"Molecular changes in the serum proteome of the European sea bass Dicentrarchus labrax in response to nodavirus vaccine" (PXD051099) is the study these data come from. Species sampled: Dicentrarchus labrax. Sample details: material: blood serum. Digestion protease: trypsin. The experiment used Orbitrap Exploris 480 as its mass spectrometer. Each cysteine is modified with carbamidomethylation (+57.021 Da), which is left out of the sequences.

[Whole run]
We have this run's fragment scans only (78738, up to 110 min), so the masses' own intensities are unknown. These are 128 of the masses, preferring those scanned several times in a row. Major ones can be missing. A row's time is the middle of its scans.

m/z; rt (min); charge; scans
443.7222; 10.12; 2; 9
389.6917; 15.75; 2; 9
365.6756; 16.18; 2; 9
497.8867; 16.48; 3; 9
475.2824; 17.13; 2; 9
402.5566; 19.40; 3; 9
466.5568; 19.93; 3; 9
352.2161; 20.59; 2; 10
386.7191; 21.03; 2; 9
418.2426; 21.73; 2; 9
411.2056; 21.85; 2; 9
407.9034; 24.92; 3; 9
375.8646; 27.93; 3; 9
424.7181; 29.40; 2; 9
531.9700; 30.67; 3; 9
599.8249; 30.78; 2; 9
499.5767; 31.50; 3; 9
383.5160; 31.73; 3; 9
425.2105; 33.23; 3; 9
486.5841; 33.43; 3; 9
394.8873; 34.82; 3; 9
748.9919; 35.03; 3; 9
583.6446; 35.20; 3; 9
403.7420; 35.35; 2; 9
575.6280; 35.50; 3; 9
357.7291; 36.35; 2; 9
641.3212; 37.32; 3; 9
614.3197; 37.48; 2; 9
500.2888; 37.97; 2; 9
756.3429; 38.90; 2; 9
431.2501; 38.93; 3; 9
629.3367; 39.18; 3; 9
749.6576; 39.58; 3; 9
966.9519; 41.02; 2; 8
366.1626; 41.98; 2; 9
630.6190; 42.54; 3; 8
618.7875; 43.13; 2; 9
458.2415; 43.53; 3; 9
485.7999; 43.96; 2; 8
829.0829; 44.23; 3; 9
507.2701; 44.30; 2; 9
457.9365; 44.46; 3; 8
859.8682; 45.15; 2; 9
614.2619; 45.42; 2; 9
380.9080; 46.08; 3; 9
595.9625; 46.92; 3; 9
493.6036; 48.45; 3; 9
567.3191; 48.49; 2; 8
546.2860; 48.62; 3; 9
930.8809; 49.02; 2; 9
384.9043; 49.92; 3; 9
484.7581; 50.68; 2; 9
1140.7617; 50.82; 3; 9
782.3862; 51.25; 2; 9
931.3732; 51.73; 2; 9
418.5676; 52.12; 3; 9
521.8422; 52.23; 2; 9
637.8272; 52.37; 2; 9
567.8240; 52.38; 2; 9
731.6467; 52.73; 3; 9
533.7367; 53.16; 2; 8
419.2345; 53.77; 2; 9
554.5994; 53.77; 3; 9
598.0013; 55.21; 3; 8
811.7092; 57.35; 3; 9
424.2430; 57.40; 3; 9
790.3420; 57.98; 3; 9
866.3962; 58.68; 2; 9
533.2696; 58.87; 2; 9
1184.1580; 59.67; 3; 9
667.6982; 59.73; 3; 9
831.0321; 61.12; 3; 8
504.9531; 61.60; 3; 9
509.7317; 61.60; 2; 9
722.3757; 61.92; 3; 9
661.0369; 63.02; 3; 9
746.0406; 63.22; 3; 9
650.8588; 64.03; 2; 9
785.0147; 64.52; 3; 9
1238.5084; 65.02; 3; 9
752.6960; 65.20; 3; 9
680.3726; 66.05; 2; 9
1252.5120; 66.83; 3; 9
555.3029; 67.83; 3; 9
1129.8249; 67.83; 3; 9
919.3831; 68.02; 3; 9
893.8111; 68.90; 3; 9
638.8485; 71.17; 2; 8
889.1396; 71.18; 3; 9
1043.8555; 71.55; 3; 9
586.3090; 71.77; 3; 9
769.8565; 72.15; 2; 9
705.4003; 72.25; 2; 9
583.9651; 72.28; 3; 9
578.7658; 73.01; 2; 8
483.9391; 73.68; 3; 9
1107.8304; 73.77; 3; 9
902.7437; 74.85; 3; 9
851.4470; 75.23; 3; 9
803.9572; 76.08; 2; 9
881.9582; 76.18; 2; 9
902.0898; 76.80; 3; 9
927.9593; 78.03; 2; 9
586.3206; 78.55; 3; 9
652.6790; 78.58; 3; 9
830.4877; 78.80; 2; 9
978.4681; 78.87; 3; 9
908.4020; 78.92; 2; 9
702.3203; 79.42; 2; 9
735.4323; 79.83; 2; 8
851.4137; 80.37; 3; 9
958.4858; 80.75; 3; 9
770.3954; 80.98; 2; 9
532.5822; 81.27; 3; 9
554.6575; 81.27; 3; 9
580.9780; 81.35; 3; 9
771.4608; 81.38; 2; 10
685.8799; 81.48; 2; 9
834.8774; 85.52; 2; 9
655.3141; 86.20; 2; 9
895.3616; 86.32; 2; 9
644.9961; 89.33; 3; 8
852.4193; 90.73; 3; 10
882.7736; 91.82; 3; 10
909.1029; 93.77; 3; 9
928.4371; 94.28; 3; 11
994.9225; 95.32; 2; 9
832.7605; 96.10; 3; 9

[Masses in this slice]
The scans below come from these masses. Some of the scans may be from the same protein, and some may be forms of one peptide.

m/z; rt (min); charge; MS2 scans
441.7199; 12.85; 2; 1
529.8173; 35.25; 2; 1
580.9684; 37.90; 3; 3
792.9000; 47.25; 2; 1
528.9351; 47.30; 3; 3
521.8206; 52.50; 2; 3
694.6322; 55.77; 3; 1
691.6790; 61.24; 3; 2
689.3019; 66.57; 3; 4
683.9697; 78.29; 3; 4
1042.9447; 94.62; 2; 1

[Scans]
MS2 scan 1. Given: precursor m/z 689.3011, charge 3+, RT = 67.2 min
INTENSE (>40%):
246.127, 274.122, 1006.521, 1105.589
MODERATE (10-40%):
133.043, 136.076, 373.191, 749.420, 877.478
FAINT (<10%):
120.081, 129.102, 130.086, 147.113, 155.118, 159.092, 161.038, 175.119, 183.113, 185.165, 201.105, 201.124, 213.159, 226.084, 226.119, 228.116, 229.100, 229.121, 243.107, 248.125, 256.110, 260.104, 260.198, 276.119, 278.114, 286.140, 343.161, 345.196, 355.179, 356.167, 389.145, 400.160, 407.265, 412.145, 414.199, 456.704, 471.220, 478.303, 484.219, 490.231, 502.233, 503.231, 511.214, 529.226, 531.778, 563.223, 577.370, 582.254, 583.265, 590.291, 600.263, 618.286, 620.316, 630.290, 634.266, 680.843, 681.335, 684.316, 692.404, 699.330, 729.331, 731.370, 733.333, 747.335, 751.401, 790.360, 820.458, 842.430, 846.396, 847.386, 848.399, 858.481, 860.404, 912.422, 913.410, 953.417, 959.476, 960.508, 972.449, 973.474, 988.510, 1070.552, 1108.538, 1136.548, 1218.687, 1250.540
Best hit: DFHYAVGYNSPMTM[Oxidation]FNR
Probability correct: 0.90
From: Heme-binding protein 1 (soul5, A0A8C4H5Q2)
Explained peaks:
175.119  y1
583.265  y4
684.316  y5
912.422  y7
456.704  y7²⁺
400.160  b3
563.223  b4
634.266  b5
733.333  b6
790.360  b7
953.417  b8
620.316  y5-CH4SO
120.081  imm. F
136.076  imm. Y
Another precursor seems to contribute: CLVEGAGDVAFIK [z=2] - y1 147.113, y2 260.198, b2 274.122, b3 373.191, y3 407.265, y4 478.303, b4 502.233, y5 577.370, b6 630.290, y6 692.404, y7 749.420, y8 820.458, y9 877.478, b10 972.449, y10 1006.521, y11 1105.589

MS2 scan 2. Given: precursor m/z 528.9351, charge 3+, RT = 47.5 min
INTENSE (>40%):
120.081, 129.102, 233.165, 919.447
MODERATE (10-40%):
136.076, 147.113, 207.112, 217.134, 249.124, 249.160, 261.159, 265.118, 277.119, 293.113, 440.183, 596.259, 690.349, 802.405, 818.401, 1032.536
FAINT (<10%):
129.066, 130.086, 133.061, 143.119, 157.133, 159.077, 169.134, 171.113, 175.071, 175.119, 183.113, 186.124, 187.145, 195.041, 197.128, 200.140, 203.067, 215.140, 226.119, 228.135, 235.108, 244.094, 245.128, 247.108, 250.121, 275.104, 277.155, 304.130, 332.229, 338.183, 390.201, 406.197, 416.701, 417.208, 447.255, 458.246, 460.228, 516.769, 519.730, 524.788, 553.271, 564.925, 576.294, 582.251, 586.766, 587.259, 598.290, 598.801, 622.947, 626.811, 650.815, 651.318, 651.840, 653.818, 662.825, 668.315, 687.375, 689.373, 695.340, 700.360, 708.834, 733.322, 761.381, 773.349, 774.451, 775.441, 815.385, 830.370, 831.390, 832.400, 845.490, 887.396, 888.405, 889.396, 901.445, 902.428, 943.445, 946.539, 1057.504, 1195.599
Best hit: LFEYITGANEDGKK
Probability correct: 0.99
From: Heme-binding protein 1 (soul5, A0A8C4H5Q2)
Explained peaks:
147.113  y1
332.229  y3
447.255  y4
576.294  y5
690.349  y6
761.381  y7
818.401  y8
919.447  y9
460.228  y9²⁺
1032.536  y10
516.769  y10²⁺
1195.599  y11
662.825  y12²⁺
261.159  b2
390.201  b3
553.271  b4
129.102  y1-H2O
130.086  y1-NH3
901.445  y9-H2O
902.428  y9-NH3
653.818  y12-H2O²⁺
233.165  a2
129.066  int GA
159.077  int TG
186.124  int GK
187.145  int IT-CO
197.128  int IT-H2O
215.140  int IT
244.094  int NE
249.124  int FE-CO
249.160  int YI-CO
265.118  int EY-CO
275.104  int EY-H2O
277.119  int FE
277.155  int YI
293.113  int EY
406.197  int EYI
440.183  int FEY
120.081  imm. F
136.076  imm. Y

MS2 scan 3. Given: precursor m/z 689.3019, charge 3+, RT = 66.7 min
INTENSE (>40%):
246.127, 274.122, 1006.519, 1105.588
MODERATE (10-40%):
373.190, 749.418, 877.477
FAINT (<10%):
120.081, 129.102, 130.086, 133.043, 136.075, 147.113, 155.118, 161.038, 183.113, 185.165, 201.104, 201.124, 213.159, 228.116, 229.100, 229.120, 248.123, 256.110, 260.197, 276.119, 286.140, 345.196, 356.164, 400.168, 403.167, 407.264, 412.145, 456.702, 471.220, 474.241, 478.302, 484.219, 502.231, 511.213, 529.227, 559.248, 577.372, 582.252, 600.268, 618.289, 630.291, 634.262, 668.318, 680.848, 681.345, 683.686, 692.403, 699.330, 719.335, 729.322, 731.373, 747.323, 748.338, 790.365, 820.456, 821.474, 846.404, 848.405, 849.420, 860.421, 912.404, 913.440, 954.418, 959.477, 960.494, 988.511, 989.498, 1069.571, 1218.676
Same precursor as scan 1. A modification may sit on another residue here, which would move the fragments between the two sites. Shared peaks include scan 1's b3, b5, b7, y7 and y7²⁺.
Best hit: DFHYAVGYNSPM[Oxidation]TMFNR
Probability correct: 0.85
From: Heme-binding protein 1 (soul5, A0A8C4H5Q2)
Explained peaks:
668.318  y5
912.404  y7
456.702  y7²⁺
400.168  b3
634.262  b5
790.365  b7
848.405  y7-CH4SO
120.081  imm. F
136.075  imm. Y
Another precursor seems to contribute: CLVEGAGDVAFIK [z=2] - y1 147.113, y2 260.197, b2 274.122, b3 373.190, y3 407.264, y4 478.302, b4 502.231, y5 577.372, b6 630.291, y6 692.403, y7 749.418, y8 820.456, y9 877.477, y10 1006.519, y11 1105.588, y12 1218.676

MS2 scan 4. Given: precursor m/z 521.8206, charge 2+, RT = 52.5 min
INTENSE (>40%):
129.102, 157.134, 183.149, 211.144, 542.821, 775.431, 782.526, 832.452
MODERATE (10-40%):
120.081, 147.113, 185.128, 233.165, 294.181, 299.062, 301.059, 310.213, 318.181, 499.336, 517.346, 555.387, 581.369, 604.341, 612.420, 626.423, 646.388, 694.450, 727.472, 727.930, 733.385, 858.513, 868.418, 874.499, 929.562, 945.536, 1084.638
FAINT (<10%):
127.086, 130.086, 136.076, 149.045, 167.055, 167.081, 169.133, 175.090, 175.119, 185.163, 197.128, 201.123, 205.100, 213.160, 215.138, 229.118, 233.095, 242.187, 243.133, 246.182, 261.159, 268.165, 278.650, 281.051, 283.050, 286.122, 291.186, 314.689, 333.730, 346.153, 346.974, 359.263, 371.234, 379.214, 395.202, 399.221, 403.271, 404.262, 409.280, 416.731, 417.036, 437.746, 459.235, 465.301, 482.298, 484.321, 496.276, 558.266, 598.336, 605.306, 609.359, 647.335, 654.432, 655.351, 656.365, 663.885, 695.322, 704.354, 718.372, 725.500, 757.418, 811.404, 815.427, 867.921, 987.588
Best hit: IAMTAPVIVK
Probability correct: 0.99
From: Heme-binding protein 1 (soul5, A0A8C4H5Q2)
Explained peaks:
147.113  y1
246.182  y2
359.263  y3
555.387  y5
626.423  y6
727.472  y7
858.513  y8
185.128  b2
129.102  y1-H2O
130.086  y1-NH3
157.134  a2
Another precursor seems to contribute: IFGLLPVRK [z=2] - b2 261.159, b3 318.181, y4 499.336, y5 612.420, y6 725.500, y7 782.526

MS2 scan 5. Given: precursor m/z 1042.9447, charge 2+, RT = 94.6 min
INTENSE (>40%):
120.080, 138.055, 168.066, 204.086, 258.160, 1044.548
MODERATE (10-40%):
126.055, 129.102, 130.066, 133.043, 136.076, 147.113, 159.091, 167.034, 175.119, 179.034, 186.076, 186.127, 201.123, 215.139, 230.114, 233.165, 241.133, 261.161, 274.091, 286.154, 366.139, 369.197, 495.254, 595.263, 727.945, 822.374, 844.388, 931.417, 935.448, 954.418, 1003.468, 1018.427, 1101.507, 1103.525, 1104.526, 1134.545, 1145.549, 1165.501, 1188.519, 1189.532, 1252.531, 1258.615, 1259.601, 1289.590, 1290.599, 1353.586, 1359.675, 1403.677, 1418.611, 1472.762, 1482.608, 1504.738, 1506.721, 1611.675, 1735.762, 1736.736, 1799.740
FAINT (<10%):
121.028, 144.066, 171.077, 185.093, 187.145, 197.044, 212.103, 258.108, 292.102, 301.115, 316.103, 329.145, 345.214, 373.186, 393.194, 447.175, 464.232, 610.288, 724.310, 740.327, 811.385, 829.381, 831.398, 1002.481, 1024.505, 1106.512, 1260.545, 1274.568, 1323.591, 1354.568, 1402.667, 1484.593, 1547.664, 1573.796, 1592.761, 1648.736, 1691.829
Best hit: WVSTEETSFFM[Oxidation]EMASMR
Probability correct: 0.98
From: Heme-binding protein 1 (soul5, A0A8C4H5Q2)
Explained peaks:
175.119  y1
393.194  y3
464.232  y4
595.263  y5
724.310  y6
1018.427  y8
1165.501  y9
1252.531  y10
1353.586  y11
1482.608  y12
1611.675  y13
1799.740  y15
286.154  b2
373.186  b3
954.418  y8-CH4SO
1188.519  y10-CH4SO
1418.611  y12-CH4SO
1547.664  y13-CH4SO
258.160  a2
120.080  imm. F
159.091  imm. W
1189.532  y10-CH4SO isotope

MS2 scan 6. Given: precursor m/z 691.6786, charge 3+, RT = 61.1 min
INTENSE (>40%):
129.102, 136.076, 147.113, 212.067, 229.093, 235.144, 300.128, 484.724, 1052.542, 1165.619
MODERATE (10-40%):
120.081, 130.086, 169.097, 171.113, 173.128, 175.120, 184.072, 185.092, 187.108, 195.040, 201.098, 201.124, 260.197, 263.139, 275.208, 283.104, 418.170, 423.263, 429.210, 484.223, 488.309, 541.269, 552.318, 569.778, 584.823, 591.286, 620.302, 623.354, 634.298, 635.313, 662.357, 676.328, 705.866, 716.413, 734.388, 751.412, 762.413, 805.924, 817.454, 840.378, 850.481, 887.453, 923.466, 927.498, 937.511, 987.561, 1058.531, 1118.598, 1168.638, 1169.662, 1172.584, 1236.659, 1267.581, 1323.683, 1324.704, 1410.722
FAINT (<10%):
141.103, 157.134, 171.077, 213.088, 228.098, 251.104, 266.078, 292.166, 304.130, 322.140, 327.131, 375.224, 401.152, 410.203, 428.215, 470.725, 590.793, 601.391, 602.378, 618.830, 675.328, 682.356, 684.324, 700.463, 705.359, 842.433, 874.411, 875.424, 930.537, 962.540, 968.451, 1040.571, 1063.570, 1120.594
Best hit: NNAYSLSSALDSVQANYKK
Probability correct: 0.99
From: Heme-binding protein 1 (soul5, A0A8C4H5Q2)
Explained peaks:
147.113  y1
275.208  y2
552.318  y4
623.354  y5
751.412  y6
850.481  y7
937.511  y8
1052.542  y9
1165.619  y10
1236.659  y11
618.830  y11²⁺
1323.683  y12
662.357  y12²⁺
1410.722  y13
705.866  y13²⁺
762.413  y14²⁺
805.924  y15²⁺
887.453  y16²⁺
229.093  b2
300.128  b3
129.102  y1-H2O
130.086  y1-NH3
734.388  y6-NH3
212.067  b2-NH3
283.104  b3-NH3
201.098  a2
169.097  int SV-H2O
173.128  int SL-CO
187.108  int SV
201.124  int SL
251.104  int YS
292.166  int YK
304.130  int AYS-H2O
322.140  int AYS
136.076  imm. Y
Another precursor seems to contribute: ESTTNM[Oxidation]VILDIK [z=2] - y2 260.197, y3 375.224, y4 488.309, y5 601.391, y6 700.463

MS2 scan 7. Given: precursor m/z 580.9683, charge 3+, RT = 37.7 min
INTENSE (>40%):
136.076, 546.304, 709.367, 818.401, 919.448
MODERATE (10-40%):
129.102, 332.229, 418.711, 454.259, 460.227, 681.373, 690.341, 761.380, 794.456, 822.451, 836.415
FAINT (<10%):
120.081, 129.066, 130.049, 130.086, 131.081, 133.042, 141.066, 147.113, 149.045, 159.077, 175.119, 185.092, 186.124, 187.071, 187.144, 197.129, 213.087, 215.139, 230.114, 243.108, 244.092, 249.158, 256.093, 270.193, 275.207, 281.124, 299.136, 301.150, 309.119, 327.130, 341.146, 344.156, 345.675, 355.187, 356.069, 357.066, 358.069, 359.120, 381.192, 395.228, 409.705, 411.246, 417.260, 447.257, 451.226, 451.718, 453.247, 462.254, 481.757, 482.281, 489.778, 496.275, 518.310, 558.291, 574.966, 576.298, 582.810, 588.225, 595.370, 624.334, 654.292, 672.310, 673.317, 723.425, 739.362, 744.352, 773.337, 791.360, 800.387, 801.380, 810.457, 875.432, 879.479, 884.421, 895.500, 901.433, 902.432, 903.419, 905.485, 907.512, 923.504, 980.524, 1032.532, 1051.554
Relative to scan 2, the neutral mass is about 156.10 Da heavier. Shared peaks include scan 2's y4, y5, y6, y7, y8, y9, y9²⁺ and y10. Moved by the same mass: scan 2's b2 to 417.260 (b3 here), b3 to 546.304 (b4 here), b4 to 709.367 (b5 here).
Best hit: RLFEYITGANEDGKK
Probability correct: 0.99
From: Heme-binding protein 1 (soul5, A0A8C4H5Q2)
Explained peaks:
147.113  y1
275.207  y2
332.229  y3
447.257  y4
576.298  y5
690.341  y6
345.675  y6²⁺
761.380  y7
381.192  y7²⁺
818.401  y8
409.705  y8²⁺
919.448  y9
460.227  y9²⁺
1032.532  y10
270.193  b2
417.260  b3
546.304  b4
709.367  b5
355.187  b5²⁺
822.451  b6
923.504  b7
462.254  b7²⁺
980.524  b8
1051.554  b9
129.102  y1-H2O
130.086  y1-NH3
558.291  y5-H2O
673.317  y6-NH3
744.352  y7-NH3
800.387  y8-H2O
801.380  y8-NH3
901.433  y9-H2O
451.226  y9-H2O²⁺
451.718  y9-NH3²⁺
905.485  b7-H2O
453.247  b7-H2O²⁺
481.757  b8-H2O²⁺
518.310  a4
681.373  a5
794.456  a6
895.500  a7
574.966  precursor-H2O³⁺
129.066  int GA
131.081  int TG-CO
141.066  int TG-H2O
159.077  int TG
186.124  int GK
187.144  int IT-CO
197.129  int IT-H2O
215.139  int IT
230.114  int TGA
243.108  int GAN
244.092  int NE
301.150  int DGK
344.156  int TGAN
359.120  int NED
120.081  imm. F
136.076  imm. Y

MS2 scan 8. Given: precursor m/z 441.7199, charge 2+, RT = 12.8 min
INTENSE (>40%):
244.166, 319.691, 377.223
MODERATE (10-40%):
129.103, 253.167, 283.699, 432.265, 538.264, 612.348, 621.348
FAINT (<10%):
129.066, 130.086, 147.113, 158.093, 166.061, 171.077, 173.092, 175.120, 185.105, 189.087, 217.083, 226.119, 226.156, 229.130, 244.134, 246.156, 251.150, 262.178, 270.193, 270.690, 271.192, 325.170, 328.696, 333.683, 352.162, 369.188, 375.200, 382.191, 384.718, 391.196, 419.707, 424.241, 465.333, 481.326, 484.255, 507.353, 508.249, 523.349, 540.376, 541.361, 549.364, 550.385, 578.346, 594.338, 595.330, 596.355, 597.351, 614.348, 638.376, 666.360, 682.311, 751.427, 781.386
Best hit: TDKYEAR
Probability correct: 0.99
From: Heme-binding protein 1 (soul5, A0A8C4H5Q2)
Explained peaks:
175.120  y1
246.156  y2
375.200  y3
538.264  y4
666.360  y5
333.683  y5²⁺
781.386  y6
391.196  y6²⁺
217.083  b2
158.093  y1-NH3
229.130  y2-NH3
325.170  y5-NH3²⁺
382.191  y6-H2O²⁺
189.087  a2

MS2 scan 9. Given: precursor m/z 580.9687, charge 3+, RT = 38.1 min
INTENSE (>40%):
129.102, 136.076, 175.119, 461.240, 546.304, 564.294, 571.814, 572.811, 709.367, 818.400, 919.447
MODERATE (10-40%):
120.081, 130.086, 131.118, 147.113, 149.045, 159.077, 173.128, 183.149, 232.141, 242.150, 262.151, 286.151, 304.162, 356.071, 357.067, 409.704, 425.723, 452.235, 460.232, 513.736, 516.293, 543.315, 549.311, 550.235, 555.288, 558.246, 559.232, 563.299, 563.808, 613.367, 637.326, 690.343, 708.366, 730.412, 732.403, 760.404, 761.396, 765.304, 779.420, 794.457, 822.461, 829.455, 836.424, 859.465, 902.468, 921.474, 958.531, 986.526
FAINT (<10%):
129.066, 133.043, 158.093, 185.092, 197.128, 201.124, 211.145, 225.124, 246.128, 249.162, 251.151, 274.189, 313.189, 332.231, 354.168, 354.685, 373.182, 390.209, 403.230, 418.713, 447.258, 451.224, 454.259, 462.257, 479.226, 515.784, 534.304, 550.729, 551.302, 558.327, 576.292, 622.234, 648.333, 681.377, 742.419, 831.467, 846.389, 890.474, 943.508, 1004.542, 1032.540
Same precursor as scan 7 and at about the same time. Recurring here: that scan's y4, y5, y6, y8, y8²⁺, y9, y9²⁺ and y10.
Best hit: RLFEYITGANEDGKK
Probability correct: 0.99
From: Heme-binding protein 1 (soul5, A0A8C4H5Q2)
Explained peaks:
147.113  y1
332.231  y3
447.258  y4
576.292  y5
690.343  y6
818.400  y8
409.704  y8²⁺
919.447  y9
460.232  y9²⁺
1032.540  y10
546.304  b4
709.367  b5
822.461  b6
462.257  b7²⁺
129.102  y1-H2O
130.086  y1-NH3
451.224  y9-H2O²⁺
681.377  a5
794.457  a6
120.081  imm. F
136.076  imm. Y

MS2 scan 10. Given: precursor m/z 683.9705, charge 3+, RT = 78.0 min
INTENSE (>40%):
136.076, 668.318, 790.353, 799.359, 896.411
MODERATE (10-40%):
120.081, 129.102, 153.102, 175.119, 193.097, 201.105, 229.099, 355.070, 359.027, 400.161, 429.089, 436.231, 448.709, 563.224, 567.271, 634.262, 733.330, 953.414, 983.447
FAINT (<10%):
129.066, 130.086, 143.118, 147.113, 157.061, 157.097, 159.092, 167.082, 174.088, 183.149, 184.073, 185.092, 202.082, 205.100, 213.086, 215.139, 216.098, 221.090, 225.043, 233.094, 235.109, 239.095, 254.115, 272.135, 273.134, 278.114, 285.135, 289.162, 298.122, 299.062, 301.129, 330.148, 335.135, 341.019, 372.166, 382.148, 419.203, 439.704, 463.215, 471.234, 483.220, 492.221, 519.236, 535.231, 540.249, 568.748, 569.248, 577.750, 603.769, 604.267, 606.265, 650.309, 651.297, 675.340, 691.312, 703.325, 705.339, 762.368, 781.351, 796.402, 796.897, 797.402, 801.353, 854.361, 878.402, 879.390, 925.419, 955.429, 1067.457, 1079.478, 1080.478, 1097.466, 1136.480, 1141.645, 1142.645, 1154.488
Against scan 1, the neutral mass is about 15.99 Da lighter. Recurring here: scan 1's b3, b4, b5, b6, b7, b8 and y1. Shifted by that mass, divided by the ion's charge: scan 1's y4 to 567.271, y5 to 668.318, y7 to 896.411, y7²⁺ to 448.709.
Best hit: DFHYAVGYNSPMTMFNR
Probability correct: 0.99
From: Heme-binding protein 1 (soul5, A0A8C4H5Q2)
Explained peaks:
175.119  y1
289.162  y2
436.231  y3
567.271  y4
668.318  y5
799.359  y6
896.411  y7
448.709  y7²⁺
983.447  y8
492.221  y8²⁺
400.161  b3
563.224  b4
634.262  b5
733.330  b6
790.353  b7
953.414  b8
1067.457  b9
1154.488  b10
577.750  b10²⁺
272.135  y2-NH3
419.203  y3-NH3
650.309  y5-H2O
651.297  y5-NH3
781.351  y6-H2O
878.402  y7-H2O
879.390  y7-NH3
439.704  y7-H2O²⁺
483.220  y8-H2O²⁺
1079.478  y9-H2O
382.148  b3-H2O
1136.480  b10-H2O
568.748  b10-H2O²⁺
235.109  a2
372.166  a3
535.231  a4
606.265  a5
705.339  a6
925.419  a8
129.102  int VG-CO
157.097  int VG
167.082  int SP-H2O
174.088  int NS-CO
184.073  int NS-H2O
185.092  int SP
193.097  int GY-CO
201.105  int PM-CO
202.082  int NS
205.100  int MT-CO
221.090  int GY
229.099  int PM
233.094  int MT
273.134  int HY-CO
278.114  int YN
285.135  int FH
301.129  int HY
330.148  int PMT
335.135  int GYN
471.234  int HYAV
519.236  int FHYA
120.081  imm. F
136.076  imm. Y

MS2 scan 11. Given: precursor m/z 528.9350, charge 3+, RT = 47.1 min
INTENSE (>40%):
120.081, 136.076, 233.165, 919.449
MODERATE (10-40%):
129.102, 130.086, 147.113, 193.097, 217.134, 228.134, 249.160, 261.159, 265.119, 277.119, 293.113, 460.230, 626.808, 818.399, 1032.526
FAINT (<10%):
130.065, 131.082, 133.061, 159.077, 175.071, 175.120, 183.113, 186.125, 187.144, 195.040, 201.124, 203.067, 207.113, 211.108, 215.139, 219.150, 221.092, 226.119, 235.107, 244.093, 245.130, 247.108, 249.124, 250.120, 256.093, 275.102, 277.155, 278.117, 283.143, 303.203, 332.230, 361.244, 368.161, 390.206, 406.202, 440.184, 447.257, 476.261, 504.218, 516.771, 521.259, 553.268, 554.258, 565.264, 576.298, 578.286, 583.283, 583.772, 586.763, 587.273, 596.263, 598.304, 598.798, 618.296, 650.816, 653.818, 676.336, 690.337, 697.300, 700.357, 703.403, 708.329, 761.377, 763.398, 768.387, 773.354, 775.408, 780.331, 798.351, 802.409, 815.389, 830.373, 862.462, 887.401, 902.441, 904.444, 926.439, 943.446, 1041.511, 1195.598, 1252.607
Same precursor as scan 2 and at about the same time. Recurring here: scan 2's y6, y7, y8, y9, y9²⁺, y10, y10²⁺ and y11.
Best hit: LFEYITGANEDGKK
Probability correct: 0.99
From: Heme-binding protein 1 (soul5, A0A8C4H5Q2)
Explained peaks:
147.113  y1
332.230  y3
447.257  y4
576.298  y5
690.337  y6
761.377  y7
818.399  y8
919.449  y9
460.230  y9²⁺
1032.526  y10
516.771  y10²⁺
1195.598  y11
598.304  y11²⁺
261.159  b2
390.206  b3
553.268  b4
129.102  y1-H2O
130.086  y1-NH3
653.818  y12-H2O²⁺
233.165  a2
131.082  int TG-CO
159.077  int TG
186.125  int GK
187.144  int IT-CO
215.139  int IT
244.093  int NE
249.124  int FE-CO
249.160  int YI-CO
265.119  int EY-CO
275.102  int EY-H2O
277.119  int FE
277.155  int YI
293.113  int EY
440.184  int FEY
120.081  imm. F
136.076  imm. Y

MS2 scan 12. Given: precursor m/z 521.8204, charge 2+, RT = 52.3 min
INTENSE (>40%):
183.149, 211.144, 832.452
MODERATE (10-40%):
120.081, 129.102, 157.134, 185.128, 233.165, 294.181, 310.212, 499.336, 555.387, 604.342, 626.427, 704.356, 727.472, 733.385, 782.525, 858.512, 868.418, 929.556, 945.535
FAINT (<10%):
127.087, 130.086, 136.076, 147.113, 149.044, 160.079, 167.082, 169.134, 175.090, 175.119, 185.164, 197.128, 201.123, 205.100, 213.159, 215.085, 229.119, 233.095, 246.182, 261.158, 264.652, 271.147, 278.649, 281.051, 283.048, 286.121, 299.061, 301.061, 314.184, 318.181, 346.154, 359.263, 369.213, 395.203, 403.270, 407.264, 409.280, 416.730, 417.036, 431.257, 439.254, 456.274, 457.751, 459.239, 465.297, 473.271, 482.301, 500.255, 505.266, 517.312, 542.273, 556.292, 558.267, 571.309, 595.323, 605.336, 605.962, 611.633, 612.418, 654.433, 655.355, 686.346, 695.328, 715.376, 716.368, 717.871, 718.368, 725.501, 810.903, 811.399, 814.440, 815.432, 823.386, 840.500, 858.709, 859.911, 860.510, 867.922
The same precursor as scan 4 and at about the same time. Shared peaks include scan 4's b2, y1, y2, y3, y5, y6, y7 and y8.
Best hit: IAMTAPVIVK
Probability correct: 0.99
From: Heme-binding protein 1 (soul5, A0A8C4H5Q2)
Explained peaks:
147.113  y1
246.182  y2
359.263  y3
555.387  y5
626.427  y6
727.472  y7
858.512  y8
929.556  y9
185.128  b2
129.102  y1-H2O
130.086  y1-NH3
840.500  y8-H2O
456.274  y9-H2O²⁺
157.134  a2
310.212  int PVI
369.213  int TAPV
409.280  int PVIV
Another precursor seems to contribute: IFGLLPVRK [z=2] - b2 261.158, b3 318.181, y4 499.336, y5 612.418, y6 725.501, y7 782.525

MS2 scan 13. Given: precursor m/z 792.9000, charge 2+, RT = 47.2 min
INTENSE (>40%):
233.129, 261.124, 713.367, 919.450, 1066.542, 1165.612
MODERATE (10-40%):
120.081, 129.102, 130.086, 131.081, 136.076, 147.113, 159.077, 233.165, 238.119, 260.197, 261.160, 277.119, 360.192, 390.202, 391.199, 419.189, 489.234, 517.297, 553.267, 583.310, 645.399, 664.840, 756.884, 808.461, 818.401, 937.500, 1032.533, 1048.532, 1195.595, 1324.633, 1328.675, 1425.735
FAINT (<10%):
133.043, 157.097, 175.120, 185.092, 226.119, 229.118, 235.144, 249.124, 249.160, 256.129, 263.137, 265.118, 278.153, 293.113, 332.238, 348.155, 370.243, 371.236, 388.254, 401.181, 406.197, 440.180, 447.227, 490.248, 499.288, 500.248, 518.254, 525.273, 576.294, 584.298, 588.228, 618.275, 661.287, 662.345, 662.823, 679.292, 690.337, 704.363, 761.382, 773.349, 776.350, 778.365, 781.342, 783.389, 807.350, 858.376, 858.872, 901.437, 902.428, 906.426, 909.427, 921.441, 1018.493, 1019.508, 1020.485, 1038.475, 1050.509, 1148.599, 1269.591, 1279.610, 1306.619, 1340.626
The same neutral mass as scan 2, at another charge and at about the same time. Shared peaks include that scan's y5, y6, y7, y8, y9, y10, y11 and y12²⁺.
Best hit: LFEYITGANEDGKK
Probability correct: 0.99
From: Heme-binding protein 1 (soul5, A0A8C4H5Q2)
Explained peaks:
147.113  y1
576.294  y5
690.337  y6
761.382  y7
818.401  y8
919.450  y9
1032.533  y10
1195.595  y11
1324.633  y12
662.823  y12²⁺
261.160  b2
390.202  b3
553.267  b4
129.102  y1-H2O
130.086  y1-NH3
901.437  y9-H2O
902.428  y9-NH3
1306.619  y12-H2O
233.165  a2
525.273  a4
406.197  int EYI
440.180  int FEY
120.081  imm. F
136.076  imm. Y

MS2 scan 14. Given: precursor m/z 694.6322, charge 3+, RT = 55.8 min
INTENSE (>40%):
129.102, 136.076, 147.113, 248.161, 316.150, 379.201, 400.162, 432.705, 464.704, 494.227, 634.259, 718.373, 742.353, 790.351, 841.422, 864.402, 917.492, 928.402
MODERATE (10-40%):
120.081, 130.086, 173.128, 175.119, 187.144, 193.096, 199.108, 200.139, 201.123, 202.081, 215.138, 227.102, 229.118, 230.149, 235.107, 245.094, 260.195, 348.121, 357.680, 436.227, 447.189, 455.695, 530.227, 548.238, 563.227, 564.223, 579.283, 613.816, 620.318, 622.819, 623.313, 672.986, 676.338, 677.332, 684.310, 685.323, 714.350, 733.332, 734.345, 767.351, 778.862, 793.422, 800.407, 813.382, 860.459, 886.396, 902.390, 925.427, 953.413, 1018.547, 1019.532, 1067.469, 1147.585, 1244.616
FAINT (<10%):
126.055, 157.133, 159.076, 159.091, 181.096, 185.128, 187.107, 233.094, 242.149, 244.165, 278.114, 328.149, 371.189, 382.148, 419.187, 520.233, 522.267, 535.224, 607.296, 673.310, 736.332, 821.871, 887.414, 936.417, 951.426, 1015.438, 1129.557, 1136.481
Relative to scan 3, this peptide measures about 15.99 Da heavier. The peaks in common include scan 3's b3, b5 and b7. Moved by the same mass, divided by the ion's charge: that scan's y5 to 684.310, y7 to 928.402, y7²⁺ to 464.704.
Best hit: DFHYAVGYNSPM[Oxidation]TM[Oxidation]FNR
Probability correct: 0.99
From: Heme-binding protein 1 (soul5, A0A8C4H5Q2)
Explained peaks:
175.119  y1
436.227  y3
684.310  y5
928.402  y7
464.704  y7²⁺
1015.438  y8
400.162  b3
563.227  b4
634.259  b5
733.332  b6
790.351  b7
953.413  b8
1067.469  b9
620.318  y5-CH4SO
767.351  y6-CH4SO
864.402  y7-CH4SO
432.705  y7-CH4SO²⁺
455.695  y7-H2O²⁺
245.094  b2-H2O
382.148  b3-H2O
1136.481  b10-H2O
235.107  a2
120.081  imm. F
136.076  imm. Y

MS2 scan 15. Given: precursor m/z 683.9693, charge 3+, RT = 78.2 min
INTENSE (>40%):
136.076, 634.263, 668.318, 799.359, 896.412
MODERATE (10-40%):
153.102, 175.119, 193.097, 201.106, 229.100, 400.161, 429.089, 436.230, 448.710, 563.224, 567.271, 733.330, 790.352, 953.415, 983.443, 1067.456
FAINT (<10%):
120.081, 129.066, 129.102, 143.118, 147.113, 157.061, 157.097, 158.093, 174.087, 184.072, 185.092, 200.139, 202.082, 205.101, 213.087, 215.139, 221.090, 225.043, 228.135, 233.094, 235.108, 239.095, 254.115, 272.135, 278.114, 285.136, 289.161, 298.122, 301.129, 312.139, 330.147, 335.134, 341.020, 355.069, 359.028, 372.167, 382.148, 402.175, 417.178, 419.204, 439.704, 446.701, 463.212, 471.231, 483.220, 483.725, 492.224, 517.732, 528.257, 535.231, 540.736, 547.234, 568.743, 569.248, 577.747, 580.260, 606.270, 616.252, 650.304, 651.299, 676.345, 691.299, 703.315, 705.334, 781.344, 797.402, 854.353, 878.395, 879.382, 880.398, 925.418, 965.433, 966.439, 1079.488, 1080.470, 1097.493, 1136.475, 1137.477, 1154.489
The same precursor as scan 10 and at about the same time. The peaks in common include scan 10's y3, y4, y5, y6, y7, y7²⁺, y8 and y8²⁺.
Best hit: DFHYAVGYNSPMTMFNR
Probability correct: 0.99
From: Heme-binding protein 1 (soul5, A0A8C4H5Q2)
Explained peaks:
175.119  y1
289.161  y2
436.230  y3
567.271  y4
668.318  y5
799.359  y6
896.412  y7
448.710  y7²⁺
983.443  y8
492.224  y8²⁺
1097.493  y9
400.161  b3
563.224  b4
634.263  b5
733.330  b6
790.352  b7
953.415  b8
1067.456  b9
1154.489  b10
577.747  b10²⁺
158.093  y1-NH3
272.135  y2-NH3
419.204  y3-NH3
650.304  y5-H2O
781.344  y6-H2O
878.395  y7-H2O
879.382  y7-NH3
439.704  y7-H2O²⁺
965.433  y8-H2O
483.220  y8-H2O²⁺
1080.470  y9-NH3
540.736  y9-NH3²⁺
382.148  b3-H2O
616.252  b5-H2O
1136.475  b10-H2O
568.743  b10-H2O²⁺
235.108  a2
372.167  a3
535.231  a4
606.270  a5
705.334  a6
925.418  a8
129.102  int VG-CO
157.097  int VG
174.087  int NS-CO
184.072  int NS-H2O
185.092  int SP
193.097  int GY-CO
201.106  int PM-CO
202.082  int NS
205.101  int MT-CO
221.090  int GY
228.135  int AVG
229.100  int PM
233.094  int MT
278.114  int YN
285.136  int FH
301.129  int HY
312.139  int PMT-H2O
330.147  int PMT
335.134  int GYN
417.178  int SPMT
120.081  imm. F
136.076  imm. Y
483.725  y8-H2O²⁺ isotope
569.248  b10-H2O²⁺ isotope
1137.477  b10-H2O isotope

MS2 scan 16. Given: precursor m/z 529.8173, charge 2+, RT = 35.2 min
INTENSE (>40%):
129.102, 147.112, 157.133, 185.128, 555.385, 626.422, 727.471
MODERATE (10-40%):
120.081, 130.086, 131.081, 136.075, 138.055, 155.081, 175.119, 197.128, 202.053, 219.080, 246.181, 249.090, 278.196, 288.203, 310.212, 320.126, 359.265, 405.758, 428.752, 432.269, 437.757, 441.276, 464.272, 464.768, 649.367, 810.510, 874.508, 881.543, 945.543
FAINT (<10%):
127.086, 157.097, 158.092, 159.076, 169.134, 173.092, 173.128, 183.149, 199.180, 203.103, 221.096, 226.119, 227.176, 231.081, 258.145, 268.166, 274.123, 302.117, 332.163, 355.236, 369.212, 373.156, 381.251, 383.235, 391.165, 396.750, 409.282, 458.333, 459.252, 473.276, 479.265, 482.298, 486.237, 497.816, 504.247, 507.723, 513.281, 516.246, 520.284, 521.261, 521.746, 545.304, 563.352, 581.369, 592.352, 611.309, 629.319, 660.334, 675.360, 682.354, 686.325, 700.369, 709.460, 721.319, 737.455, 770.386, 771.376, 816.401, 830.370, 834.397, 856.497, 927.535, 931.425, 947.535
Relative to scan 4, this peptide measures about 15.99 Da heavier. Recurring here: that scan's b2, y1, y2, y3, y5, y6 and y7. Moved by the same mass: that scan's y8 to 874.508.
Best hit: IAM[Oxidation]TAPVIVK
Probability correct: 0.99
From: Heme-binding protein 1 (soul5, A0A8C4H5Q2)
Explained peaks:
147.112  y1
246.181  y2
359.265  y3
458.333  y4
555.385  y5
278.196  y5²⁺
626.422  y6
727.471  y7
874.508  y8
437.757  y8²⁺
945.543  y9
473.276  y9²⁺
185.128  b2
332.163  b3
504.247  b5
700.369  b7
129.102  y1-H2O
130.086  y1-NH3
709.460  y7-H2O
355.236  y7-H2O²⁺
810.510  y8-CH4SO
856.497  y8-H2O
405.758  y8-CH4SO²⁺
428.752  y8-H2O²⁺
881.543  y9-CH4SO
927.535  y9-H2O
441.276  y9-CH4SO²⁺
464.272  y9-H2O²⁺
268.166  b3-CH4SO
369.212  b4-CH4SO
486.237  b5-H2O
682.354  b7-H2O
157.133  a2
497.816  precursor-CH4SO²⁺
155.081  int TA-H2O
169.134  int PV-CO
173.092  int TA
197.128  int PV
219.080  int AM[Oxidation]
221.096  int M[Oxidation]T-CO
231.081  int M[Oxidation]T-H2O
249.090  int M[Oxidation]T
302.117  int AM[Oxidation]T-H2O
310.212  int PVI
320.126  int AM[Oxidation]T
381.251  int APVI
391.165  int AM[Oxidation]TA
409.282  int PVIV

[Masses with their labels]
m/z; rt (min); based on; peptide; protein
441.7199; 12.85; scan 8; TDKYEAR; soul5
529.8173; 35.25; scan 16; IAM[Oxidation]TAPVIVK; soul5
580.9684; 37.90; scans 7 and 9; RLFEYITGANEDGKK; soul5
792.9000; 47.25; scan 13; LFEYITGANEDGKK; soul5
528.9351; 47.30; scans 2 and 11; LFEYITGANEDGKK; soul5
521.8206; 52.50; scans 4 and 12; IAMTAPVIVK; soul5
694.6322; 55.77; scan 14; DFHYAVGYNSPM[Oxidation]TM[Oxidation]FNR; soul5
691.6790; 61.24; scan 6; NNAYSLSSALDSVQANYKK; soul5
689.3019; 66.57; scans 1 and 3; DFHYAVGYNSPMTM[Oxidation]FNR; soul5
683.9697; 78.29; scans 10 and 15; DFHYAVGYNSPMTMFNR; soul5
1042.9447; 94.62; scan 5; WVSTEETSFFM[Oxidation]EMASMR; soul5

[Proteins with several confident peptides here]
- Scans 1, 2, 3, 4, 5, 6, 7, 8, 9, 10, 11, 12, 13, 14, 15 and 16: 7 peptides of Heme-binding protein 1 (soul5, A0A8C4H5Q2). These scans cover residues 53-59, 66-82, 86-110 and 170-205 of its 231 residues.